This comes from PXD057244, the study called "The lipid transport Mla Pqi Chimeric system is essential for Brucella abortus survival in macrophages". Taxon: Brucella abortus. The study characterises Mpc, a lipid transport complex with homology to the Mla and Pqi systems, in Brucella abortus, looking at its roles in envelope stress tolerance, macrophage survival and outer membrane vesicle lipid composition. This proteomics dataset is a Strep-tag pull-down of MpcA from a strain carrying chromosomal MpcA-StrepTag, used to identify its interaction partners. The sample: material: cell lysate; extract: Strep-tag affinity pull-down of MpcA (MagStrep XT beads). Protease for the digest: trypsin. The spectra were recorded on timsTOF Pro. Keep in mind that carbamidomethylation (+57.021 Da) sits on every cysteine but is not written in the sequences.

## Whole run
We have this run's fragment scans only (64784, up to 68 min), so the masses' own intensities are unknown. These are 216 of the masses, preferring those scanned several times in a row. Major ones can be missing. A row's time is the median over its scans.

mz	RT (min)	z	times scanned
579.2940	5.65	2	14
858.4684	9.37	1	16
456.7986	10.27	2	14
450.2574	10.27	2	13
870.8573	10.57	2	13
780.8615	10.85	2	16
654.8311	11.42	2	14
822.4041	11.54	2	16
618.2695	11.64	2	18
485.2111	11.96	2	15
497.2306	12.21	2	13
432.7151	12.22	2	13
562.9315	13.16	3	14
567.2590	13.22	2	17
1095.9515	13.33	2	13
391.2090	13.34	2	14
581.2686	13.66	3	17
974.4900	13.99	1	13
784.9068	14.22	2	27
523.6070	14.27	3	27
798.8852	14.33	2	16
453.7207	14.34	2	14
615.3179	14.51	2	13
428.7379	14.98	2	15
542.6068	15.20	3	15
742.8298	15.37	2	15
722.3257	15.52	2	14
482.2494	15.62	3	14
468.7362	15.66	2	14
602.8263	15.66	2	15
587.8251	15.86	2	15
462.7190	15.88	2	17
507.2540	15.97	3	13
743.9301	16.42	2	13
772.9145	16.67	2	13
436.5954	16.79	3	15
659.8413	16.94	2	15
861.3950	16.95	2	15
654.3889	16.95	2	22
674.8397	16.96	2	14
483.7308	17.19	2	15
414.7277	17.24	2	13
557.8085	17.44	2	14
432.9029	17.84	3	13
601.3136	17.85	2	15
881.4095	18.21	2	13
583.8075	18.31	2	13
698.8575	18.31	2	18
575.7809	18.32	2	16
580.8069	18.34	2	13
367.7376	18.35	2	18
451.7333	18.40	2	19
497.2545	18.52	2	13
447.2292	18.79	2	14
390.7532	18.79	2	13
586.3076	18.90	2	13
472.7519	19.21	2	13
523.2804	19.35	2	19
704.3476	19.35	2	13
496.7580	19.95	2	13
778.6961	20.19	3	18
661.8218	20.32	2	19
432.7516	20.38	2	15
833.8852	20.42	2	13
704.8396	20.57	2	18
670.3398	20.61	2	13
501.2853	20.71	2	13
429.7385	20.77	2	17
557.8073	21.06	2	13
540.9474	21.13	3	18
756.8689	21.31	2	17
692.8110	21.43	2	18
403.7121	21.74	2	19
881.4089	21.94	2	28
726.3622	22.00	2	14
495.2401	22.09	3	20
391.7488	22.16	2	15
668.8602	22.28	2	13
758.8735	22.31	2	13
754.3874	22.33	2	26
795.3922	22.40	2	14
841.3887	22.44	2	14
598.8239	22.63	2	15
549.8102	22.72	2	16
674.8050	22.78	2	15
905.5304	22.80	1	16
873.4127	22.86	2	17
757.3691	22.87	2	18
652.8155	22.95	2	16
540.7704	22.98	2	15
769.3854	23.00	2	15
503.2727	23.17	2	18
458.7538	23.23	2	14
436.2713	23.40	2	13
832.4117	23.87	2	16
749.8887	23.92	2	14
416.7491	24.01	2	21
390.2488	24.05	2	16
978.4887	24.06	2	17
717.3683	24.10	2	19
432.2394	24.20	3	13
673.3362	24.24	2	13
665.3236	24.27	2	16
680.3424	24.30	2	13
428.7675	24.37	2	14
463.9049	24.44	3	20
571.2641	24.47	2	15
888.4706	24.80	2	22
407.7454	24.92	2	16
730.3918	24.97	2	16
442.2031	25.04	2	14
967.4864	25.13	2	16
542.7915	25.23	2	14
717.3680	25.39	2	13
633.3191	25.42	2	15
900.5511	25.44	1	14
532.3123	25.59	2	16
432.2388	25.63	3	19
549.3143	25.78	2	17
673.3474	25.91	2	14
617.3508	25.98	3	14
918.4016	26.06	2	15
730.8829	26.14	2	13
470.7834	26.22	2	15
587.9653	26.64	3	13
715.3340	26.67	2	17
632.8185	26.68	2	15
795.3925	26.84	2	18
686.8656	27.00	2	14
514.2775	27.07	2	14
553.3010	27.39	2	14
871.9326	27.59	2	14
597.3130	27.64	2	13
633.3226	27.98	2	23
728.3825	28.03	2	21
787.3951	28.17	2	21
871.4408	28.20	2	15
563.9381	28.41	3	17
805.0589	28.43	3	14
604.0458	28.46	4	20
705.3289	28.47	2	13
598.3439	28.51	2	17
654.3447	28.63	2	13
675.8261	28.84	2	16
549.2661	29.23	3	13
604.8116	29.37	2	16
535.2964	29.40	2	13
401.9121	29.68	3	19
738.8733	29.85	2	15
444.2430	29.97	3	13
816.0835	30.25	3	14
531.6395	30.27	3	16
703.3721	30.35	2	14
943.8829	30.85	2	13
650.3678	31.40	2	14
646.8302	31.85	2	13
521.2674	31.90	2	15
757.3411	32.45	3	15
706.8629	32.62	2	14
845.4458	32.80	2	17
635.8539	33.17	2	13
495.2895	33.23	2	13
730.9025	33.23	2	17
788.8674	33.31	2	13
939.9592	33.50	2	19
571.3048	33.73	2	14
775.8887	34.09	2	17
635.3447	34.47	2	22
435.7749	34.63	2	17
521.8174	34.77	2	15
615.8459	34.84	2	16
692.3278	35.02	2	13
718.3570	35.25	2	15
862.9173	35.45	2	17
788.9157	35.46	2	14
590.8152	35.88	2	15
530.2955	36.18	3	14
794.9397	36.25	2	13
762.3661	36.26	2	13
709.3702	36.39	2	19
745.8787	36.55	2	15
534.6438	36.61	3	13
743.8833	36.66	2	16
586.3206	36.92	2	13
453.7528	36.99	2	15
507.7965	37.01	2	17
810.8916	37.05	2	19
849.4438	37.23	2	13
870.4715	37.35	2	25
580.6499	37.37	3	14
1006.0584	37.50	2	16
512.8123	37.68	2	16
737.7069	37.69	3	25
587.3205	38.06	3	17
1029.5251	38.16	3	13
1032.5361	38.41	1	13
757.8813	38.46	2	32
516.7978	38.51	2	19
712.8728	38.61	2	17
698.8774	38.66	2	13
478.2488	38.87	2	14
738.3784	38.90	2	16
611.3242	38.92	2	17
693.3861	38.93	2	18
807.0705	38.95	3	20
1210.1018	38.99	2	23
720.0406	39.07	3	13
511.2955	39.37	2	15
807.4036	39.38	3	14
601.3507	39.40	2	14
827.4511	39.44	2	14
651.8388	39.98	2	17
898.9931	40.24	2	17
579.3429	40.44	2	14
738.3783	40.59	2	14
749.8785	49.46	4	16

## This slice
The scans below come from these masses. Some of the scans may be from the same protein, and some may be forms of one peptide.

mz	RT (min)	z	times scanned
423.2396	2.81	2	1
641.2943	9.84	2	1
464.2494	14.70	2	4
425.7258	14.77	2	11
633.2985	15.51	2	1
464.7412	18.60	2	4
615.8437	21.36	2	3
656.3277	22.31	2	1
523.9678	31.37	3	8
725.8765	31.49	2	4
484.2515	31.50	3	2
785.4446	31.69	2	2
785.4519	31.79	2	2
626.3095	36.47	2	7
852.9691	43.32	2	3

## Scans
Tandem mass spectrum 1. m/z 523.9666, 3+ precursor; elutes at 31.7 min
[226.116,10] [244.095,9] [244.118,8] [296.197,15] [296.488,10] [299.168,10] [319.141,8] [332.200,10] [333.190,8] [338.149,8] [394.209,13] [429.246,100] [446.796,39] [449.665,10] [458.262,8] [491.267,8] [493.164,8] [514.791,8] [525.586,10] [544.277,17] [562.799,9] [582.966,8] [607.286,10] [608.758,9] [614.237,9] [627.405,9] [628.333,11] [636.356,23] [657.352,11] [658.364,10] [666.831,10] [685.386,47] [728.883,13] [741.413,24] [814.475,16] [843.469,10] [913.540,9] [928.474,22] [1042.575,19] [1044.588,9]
Likeliest peptide: VTVTLKN(deam)GVLDPQGK (90%)
Protein: Phosphoribosylformylglycinamidine synthase subunit PurS (purS, Q57DR4)
Peak assignments:
429.246,y4
544.277,y5
657.352,y6
928.474,y9
685.386,y13++
814.475,b8
913.540,b9
458.262,int TLKN(deam)

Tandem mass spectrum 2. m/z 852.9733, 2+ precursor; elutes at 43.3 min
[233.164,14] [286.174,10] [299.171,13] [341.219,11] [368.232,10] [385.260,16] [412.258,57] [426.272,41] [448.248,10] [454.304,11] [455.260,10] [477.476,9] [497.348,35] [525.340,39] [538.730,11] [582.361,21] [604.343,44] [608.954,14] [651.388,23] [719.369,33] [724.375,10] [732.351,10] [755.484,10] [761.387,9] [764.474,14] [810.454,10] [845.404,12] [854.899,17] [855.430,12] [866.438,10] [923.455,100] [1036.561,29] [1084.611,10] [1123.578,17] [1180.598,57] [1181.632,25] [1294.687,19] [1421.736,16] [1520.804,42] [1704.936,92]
Likeliest peptide: AIVGALGSLGFDGVSSVR (99%)
Protein: Phosphoribosylformylglycinamidine synthase subunit PurS (purS, Q57DR4)
Peak assignments:
448.248,y4
604.343,y6
719.369,y7
866.438,y8
923.455,y9
1123.578,y11
1180.598,y12
1421.736,y15
1520.804,y16
341.219,b4
412.258,b5
525.340,b6
582.361,b7
651.388,b8-H2O
764.474,b9-H2O
497.348,a6
1704.936,precursor
299.171,int GALG

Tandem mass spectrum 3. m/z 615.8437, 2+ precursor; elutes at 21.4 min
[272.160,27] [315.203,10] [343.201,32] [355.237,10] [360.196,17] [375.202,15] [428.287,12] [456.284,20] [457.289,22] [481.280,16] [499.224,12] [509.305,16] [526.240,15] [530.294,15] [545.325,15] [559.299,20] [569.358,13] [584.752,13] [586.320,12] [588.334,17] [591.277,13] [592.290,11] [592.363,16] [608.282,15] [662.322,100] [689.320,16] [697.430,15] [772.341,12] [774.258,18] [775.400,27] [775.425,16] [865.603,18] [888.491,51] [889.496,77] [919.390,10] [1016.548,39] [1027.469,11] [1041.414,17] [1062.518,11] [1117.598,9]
Likeliest peptide: ITGAIIAGGQSSR (99%)
Protein: Molybdenum cofactor guanylyltransferase (mobA, Q57DG4)
Peak assignments:
591.277,y6
662.322,y7
775.400,y8
888.491,y9
1016.548,y11
1117.598,y12
559.299,y12++
272.160,b3
343.201,b4
456.284,b5
569.358,b6
697.430,b8
315.203,a4
428.287,a5
355.237,int GAII

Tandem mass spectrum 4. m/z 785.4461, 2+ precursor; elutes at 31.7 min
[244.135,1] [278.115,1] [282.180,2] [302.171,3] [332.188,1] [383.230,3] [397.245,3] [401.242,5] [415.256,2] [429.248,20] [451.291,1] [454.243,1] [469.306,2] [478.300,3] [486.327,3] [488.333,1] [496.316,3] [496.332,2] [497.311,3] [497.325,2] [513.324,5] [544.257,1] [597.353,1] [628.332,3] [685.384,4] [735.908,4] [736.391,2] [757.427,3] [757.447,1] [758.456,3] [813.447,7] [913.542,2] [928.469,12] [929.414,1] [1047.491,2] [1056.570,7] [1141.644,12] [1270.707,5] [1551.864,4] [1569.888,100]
Same neutral mass as scan 1, at another charge and at about the same time. Shared peaks include that scan's b9, y4, y9 and y13++.
Likeliest peptide: VTVTLKN(deam)GVLDPQGK (99%)
Protein: Phosphoribosylformylglycinamidine synthase subunit PurS (purS, Q57DR4)
Peak assignments:
332.188,y3
429.248,y4
813.447,y8
928.469,y9
1056.570,y10
1270.707,y12
685.384,y13++
735.908,y14++
401.242,b4
757.447,b7
913.542,b9
1141.644,b11
282.180,b3-H2O
383.230,b4-H2O
496.316,b5-H2O
1569.888,precursor
302.171,int TVT
415.256,int TVTL

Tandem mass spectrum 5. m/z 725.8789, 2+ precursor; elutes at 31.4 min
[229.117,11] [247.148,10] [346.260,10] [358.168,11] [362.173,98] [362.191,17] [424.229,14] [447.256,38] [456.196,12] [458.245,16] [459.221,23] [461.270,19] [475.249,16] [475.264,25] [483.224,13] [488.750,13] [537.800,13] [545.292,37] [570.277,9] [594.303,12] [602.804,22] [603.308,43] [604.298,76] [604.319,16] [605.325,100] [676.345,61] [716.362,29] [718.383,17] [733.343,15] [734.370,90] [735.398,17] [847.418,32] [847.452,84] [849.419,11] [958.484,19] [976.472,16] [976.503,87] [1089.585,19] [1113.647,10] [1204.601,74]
Likeliest peptide: VFDLELEGSDKAK (99%)
Protein: Phosphoribosylformylglycinamidine synthase subunit PurS (purS, Q57DR4)
Peak assignments:
461.270,y4
605.325,y6
734.370,y7
847.452,y8
424.229,y8++
976.503,y9
488.750,y9++
1089.585,y10
545.292,y10++
1204.601,y11
602.804,y11++
676.345,y12++
247.148,b2
362.173,b3
475.249,b4
604.298,b5
716.362,y7-H2O
958.484,y9-H2O
594.303,y11-NH3++
229.117,int DL

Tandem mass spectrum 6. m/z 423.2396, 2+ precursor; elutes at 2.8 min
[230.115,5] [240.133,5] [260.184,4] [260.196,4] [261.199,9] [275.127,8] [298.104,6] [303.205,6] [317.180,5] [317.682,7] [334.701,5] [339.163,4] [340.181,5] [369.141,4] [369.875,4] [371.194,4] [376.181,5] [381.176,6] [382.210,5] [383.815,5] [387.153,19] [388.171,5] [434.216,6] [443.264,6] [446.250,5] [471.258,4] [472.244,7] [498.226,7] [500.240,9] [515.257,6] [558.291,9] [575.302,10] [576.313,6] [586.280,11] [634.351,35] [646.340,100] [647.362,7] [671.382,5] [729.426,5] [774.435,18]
Likeliest peptide: AKAEADLK (99%)
Protein: Phosphoribosylformylglycinamidine synthase subunit PurS (purS, Q57DR4)
Peak assignments:
260.196,y2
575.302,y5
646.340,y6
774.435,y7
471.258,b5
586.280,b6
382.210,b4-H2O
443.264,a5
558.291,a6
387.153,int AEAD

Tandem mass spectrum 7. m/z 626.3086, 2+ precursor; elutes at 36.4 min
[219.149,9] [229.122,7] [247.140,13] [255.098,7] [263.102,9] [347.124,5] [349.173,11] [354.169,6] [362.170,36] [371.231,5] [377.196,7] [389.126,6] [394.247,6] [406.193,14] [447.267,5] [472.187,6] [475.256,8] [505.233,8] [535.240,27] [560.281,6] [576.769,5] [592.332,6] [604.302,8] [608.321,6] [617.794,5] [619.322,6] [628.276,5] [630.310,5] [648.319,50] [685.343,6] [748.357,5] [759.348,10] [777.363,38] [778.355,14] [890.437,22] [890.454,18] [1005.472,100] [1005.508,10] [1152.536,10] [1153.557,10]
Relative to scan 5, the neutral mass is about 199.14 Da lighter. Shared peaks include that scan's b2, b3, b4 and b5. Shifted by that mass: that scan's y6 to 406.193 (y4 here), y7 to 535.240 (y5 here), y8 to 648.319 (y6 here), y9 to 777.363 (y7 here), y10 to 890.454 (y8 here).
Likeliest peptide: VFDLELEGSDK (99%)
Protein: Phosphoribosylformylglycinamidine synthase subunit PurS (purS, Q57DR4)
Peak assignments:
349.173,y3
406.193,y4
535.240,y5
648.319,y6
777.363,y7
890.454,y8
1005.472,y9
1152.536,y10
576.769,y10++
247.140,b2
362.170,b3
475.256,b4
604.302,b5
630.310,y6-H2O
759.348,y7-H2O
219.149,a2
617.794,precursor-NH3++
263.102,int FD

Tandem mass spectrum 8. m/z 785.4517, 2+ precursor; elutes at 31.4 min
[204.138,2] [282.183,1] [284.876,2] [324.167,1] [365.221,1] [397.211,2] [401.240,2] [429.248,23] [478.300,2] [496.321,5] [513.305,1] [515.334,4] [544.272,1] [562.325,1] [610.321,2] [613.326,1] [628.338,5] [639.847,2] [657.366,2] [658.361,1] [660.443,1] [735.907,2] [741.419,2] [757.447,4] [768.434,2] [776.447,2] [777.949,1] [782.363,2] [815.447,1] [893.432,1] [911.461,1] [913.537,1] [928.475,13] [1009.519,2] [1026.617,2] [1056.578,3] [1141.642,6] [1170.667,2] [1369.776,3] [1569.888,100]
Same neutral mass as scan 1, in a different charge state and at about the same time. Shared peaks include scan 1's b9, y4, y5, y6 and y9.
Likeliest peptide: VTVTLKN(deam)GVLDPQGK (99%)
Protein: Phosphoribosylformylglycinamidine synthase subunit PurS (purS, Q57DR4)
Peak assignments:
204.138,y2
429.248,y4
544.272,y5
657.366,y6
928.475,y9
1056.578,y10
1369.776,y13
735.907,y14++
401.240,b4
757.447,b7
913.537,b9
1026.617,b10
1141.642,b11
911.461,y9-NH3
282.183,b3-H2O
496.321,b5-H2O
562.325,b11-H2O++
776.447,precursor-H2O++
1569.888,precursor

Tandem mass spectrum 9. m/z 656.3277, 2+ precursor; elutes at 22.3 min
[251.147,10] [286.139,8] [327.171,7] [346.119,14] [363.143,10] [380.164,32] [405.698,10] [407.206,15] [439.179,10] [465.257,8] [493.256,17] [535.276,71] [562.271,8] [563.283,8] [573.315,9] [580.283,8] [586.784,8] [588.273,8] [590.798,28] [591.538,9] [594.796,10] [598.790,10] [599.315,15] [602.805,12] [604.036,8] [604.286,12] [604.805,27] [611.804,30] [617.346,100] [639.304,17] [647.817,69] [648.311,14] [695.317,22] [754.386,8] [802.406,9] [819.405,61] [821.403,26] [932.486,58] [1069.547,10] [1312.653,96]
Likeliest peptide: NQHLSDPITMR (99%)
Protein: Ribbon-helix-helix protein CopG domain-containing protein (BruAb1_0431, Q57EV7)
Peak assignments:
407.206,y3
617.346,y5
819.405,y7
932.486,y8
1069.547,y9
535.276,y9++
599.315,y10++
380.164,b3
493.256,b4
580.283,b5
695.317,b6
590.798,y10-NH3++
363.143,b3-NH3
562.271,b5-H2O
465.257,a4
647.817,precursor-NH3++

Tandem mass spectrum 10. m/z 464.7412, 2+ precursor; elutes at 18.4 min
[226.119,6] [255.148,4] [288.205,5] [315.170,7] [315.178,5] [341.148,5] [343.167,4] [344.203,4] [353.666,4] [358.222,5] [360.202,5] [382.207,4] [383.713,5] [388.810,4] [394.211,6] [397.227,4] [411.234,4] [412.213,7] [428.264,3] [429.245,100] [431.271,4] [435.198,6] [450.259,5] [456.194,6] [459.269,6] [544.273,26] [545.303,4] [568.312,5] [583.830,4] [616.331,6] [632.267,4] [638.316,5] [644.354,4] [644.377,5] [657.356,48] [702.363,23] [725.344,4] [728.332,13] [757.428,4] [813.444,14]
Against scan 1, this peptide measures about 641.41 Da lighter. The peaks in common include that scan's y4, y5 and y6.
Likeliest peptide: N(deam)GVLDPQGK (99%)
Protein: Phosphoribosylformylglycinamidine synthase subunit PurS (purS, Q57DR4)
Peak assignments:
429.245,y4
544.273,y5
657.356,y6
813.444,y8
725.344,b7
411.234,y4-H2O
412.213,y4-NH3
226.119,int PQ
341.148,int DPQ

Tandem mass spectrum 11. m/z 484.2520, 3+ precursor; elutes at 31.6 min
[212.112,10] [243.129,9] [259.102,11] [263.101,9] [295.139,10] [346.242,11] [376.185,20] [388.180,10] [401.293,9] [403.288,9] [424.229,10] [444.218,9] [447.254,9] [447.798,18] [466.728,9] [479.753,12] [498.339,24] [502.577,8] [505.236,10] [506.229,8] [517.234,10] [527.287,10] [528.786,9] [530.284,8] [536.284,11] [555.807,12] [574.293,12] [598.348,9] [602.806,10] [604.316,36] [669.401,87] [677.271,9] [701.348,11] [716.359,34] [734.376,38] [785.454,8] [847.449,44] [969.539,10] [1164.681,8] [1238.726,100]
Same neutral mass as scan 5, in a different charge state and at about the same time. The peaks in common include scan 5's y7, y8, y8++ and y11++.
Likeliest peptide: VFDLELEGSDKAK (90%)
Protein: Phosphoribosylformylglycinamidine synthase subunit PurS (purS, Q57DR4)
Peak assignments:
346.242,y3
734.376,y7
847.449,y8
424.229,y8++
602.806,y11++
530.284,y5-H2O
716.359,y7-H2O
479.753,y9-H2O++
536.284,y10-H2O++
376.185,int FDL
388.180,int GSDK
Another precursor seems to contribute: LVIRPSGTEPLIR, 3+, precursor 484.30. Ions: y4 498.339, y7 785.454, y9 969.539, y11 1238.726

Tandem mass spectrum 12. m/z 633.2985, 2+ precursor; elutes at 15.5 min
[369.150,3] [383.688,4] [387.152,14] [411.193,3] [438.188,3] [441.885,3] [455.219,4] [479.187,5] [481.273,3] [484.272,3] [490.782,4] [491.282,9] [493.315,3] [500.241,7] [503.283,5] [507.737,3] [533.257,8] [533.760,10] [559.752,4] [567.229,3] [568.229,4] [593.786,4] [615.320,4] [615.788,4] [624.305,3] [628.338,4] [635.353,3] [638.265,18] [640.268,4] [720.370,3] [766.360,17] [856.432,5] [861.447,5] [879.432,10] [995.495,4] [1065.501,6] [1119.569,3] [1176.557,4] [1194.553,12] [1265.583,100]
Likeliest peptide: AEADLKAMCEK (99%)
Protein: Phosphoribosylformylglycinamidine synthase subunit PurS (purS, Q57DR4)
Peak assignments:
567.229,y4
638.265,y5
766.360,y6
383.688,y6++
879.432,y7
1065.501,y9
533.257,y9++
1194.553,y10
387.152,b4
500.241,b5
628.338,b6
861.447,y7-H2O
1176.557,y10-H2O
1265.583,precursor
533.760,y9++ M+1

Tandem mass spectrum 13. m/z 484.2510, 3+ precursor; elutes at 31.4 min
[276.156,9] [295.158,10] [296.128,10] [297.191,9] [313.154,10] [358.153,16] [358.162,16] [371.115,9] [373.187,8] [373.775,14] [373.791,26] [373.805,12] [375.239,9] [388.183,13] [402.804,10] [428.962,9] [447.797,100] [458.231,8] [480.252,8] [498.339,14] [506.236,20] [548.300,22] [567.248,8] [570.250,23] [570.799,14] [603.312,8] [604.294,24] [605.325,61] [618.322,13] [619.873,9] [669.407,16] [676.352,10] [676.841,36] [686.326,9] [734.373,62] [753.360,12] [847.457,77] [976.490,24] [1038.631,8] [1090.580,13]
Same neutral mass as scan 5, in a different charge state and at about the same time. Recurring here: scan 5's b5, y6, y7, y8, y9 and y12++.
Likeliest peptide: VFDLELEGSDKAK (99%)
Protein: Phosphoribosylformylglycinamidine synthase subunit PurS (purS, Q57DR4)
Peak assignments:
548.300,y5
605.325,y6
734.373,y7
847.457,y8
976.490,y9
676.352,y12++
604.294,b5
358.162,int DLE
388.183,int GSDK

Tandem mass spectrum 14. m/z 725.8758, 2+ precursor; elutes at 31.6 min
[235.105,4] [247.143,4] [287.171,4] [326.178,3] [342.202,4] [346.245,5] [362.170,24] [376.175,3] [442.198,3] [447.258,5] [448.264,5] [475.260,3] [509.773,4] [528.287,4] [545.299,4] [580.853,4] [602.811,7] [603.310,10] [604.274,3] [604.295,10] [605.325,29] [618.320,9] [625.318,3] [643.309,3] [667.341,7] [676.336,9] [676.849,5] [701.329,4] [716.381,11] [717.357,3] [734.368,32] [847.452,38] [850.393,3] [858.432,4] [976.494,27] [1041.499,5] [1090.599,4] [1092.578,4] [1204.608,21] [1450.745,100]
The same neutral mass as scan 11, in a different charge state and at about the same time. The peaks in common include that scan's y3, y7, y8 and y11++.
Likeliest peptide: VFDLELEGSDKAK (99%)
Protein: Phosphoribosylformylglycinamidine synthase subunit PurS (purS, Q57DR4)
Peak assignments:
346.245,y3
605.325,y6
734.368,y7
847.452,y8
976.494,y9
545.299,y10++
1204.608,y11
602.811,y11++
676.336,y12++
247.143,b2
362.170,b3
475.260,b4
604.295,b5
667.341,y12-H2O++
447.258,a4
717.357,precursor-NH3++
1450.745,precursor

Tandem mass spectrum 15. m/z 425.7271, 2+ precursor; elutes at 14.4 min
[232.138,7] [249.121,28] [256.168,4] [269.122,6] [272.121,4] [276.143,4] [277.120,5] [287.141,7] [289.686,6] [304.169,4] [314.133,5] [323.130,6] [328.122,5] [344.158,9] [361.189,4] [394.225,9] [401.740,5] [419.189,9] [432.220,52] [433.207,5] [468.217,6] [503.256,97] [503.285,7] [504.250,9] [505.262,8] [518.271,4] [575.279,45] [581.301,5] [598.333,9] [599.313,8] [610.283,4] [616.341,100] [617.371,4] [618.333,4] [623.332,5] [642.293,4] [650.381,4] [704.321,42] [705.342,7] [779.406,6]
Likeliest peptide: AYLAAEGR (99%)
Protein: Ribbon-helix-helix protein CopG domain-containing protein (BruAb1_0431, Q57EV7)
Peak assignments:
232.138,y2
432.220,y4
503.256,y5
616.341,y6
779.406,y7
344.158,y3-NH3
598.333,y6-H2O
599.313,y6-NH3

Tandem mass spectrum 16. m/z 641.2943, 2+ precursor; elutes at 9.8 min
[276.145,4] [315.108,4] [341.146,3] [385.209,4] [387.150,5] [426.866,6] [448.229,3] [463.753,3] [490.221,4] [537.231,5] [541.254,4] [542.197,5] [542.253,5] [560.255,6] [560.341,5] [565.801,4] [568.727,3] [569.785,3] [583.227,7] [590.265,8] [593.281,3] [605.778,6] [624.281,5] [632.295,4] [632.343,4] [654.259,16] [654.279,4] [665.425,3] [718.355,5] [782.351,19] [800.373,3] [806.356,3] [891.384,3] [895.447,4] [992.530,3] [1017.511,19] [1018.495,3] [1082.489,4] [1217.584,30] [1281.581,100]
Against scan 12, the neutral mass is about 15.99 Da heavier. Shared peaks include that scan's b4. Moved by the same mass, divided by the ion's charge: scan 12's y4 to 583.227, y5 to 654.259, y6 to 782.351, y9++ to 541.254.
Likeliest peptide: AEADLKAM(ox)CEK (99%)
Protein: Phosphoribosylformylglycinamidine synthase subunit PurS (purS, Q57DR4)
Peak assignments:
583.227,y4
654.259,y5
782.351,y6
895.447,y7
448.229,y7++
541.254,y9++
605.778,y10++
387.150,b4
590.265,y5-CH4SO
718.355,y6-CH4SO
1017.511,y9-CH4SO
632.295,precursor-H2O++
1281.581,precursor

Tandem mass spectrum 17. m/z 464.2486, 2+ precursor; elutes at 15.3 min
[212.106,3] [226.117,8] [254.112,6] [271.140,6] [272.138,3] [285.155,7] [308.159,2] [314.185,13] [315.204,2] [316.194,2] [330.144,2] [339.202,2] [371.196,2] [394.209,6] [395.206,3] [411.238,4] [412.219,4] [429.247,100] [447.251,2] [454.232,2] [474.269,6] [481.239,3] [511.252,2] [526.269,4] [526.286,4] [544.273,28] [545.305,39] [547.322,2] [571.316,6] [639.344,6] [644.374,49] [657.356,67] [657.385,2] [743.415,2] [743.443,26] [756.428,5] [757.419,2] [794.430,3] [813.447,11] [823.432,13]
Compared with scan 10, the neutral mass is about 0.99 Da lighter. Shared peaks include scan 10's y4, y5, y6 and y8.
Likeliest peptide: NGVLDPQGK (99%)
Protein: Phosphoribosylformylglycinamidine synthase subunit PurS (purS, Q57DR4)
Peak assignments:
429.247,y4
544.273,y5
657.356,y6
756.428,y7
813.447,y8
271.140,b3
314.185,y3-H2O
411.238,y4-H2O
412.219,y4-NH3
639.344,y6-H2O
254.112,b3-NH3
481.239,b5-H2O
226.117,int PQ
454.232,int LDPQ
Another precursor seems to contribute: GQVVAEAVR, 2+, precursor 464.76. Ions: b3 285.155, y4 474.269, y5 545.305, y6 644.374, y7 743.443

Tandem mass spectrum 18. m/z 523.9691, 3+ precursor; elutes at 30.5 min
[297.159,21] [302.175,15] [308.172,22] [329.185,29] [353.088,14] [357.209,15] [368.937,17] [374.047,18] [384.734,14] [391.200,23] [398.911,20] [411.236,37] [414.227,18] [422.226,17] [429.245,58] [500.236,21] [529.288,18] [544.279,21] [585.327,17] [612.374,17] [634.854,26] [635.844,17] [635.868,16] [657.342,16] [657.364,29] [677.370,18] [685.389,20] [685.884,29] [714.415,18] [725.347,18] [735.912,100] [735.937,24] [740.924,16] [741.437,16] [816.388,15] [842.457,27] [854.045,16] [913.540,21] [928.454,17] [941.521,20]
The same neutral mass as scan 8, in a different charge state. Shared peaks include that scan's b9, y4, y5, y6 and y14++.
Likeliest peptide: VTVTLKN(deam)GVLDPQGK (95%)
Protein: Phosphoribosylformylglycinamidine synthase subunit PurS (purS, Q57DR4)
Peak assignments:
429.245,y4
544.279,y5
657.364,y6
329.185,y6++
585.327,y11++
635.844,y12++
685.389,y13++
735.912,y14++
913.540,b9
411.236,y4-H2O

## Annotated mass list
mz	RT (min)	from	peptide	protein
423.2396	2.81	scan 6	AKAEADLK	purS
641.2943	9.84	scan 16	AEADLKAM(ox)CEK	purS
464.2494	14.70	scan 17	NGVLDPQGK	purS
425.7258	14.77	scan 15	AYLAAEGR	Ribbon-helix-helix protein CopG domain-containing protein (Q57EV7)
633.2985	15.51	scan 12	AEADLKAMCEK	purS
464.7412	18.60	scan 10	N(deam)GVLDPQGK	purS
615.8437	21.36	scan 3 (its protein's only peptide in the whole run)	ITGAIIAGGQSSR	mobA (rests on one peptide)
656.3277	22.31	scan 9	NQHLSDPITMR	Ribbon-helix-helix protein CopG domain-containing protein (Q57EV7)
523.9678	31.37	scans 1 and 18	VTVTLKN(deam)GVLDPQGK	purS
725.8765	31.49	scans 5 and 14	VFDLELEGSDKAK	purS
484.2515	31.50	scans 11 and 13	VFDLELEGSDKAK	purS
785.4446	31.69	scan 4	VTVTLKN(deam)GVLDPQGK	purS
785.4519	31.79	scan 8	VTVTLKN(deam)GVLDPQGK	purS
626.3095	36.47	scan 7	VFDLELEGSDK	purS
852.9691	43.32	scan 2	AIVGALGSLGFDGVSSVR	purS

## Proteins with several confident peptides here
- Scans 1, 2, 4, 5, 6, 7, 8, 10, 11, 12, 13, 14, 16, 17 and 18: 7 peptides of Phosphoribosylformylglycinamidine synthase subunit PurS (purS, Q57DR4). These scans cover residues 6-38 and 42-65 of its 80 residues.
- Scans 9 and 15: 2 peptides of Ribbon-helix-helix protein CopG domain-containing protein (BruAb1_0431, Q57EV7). These scans cover residues 3-13 and 43-50 of its 86 residues.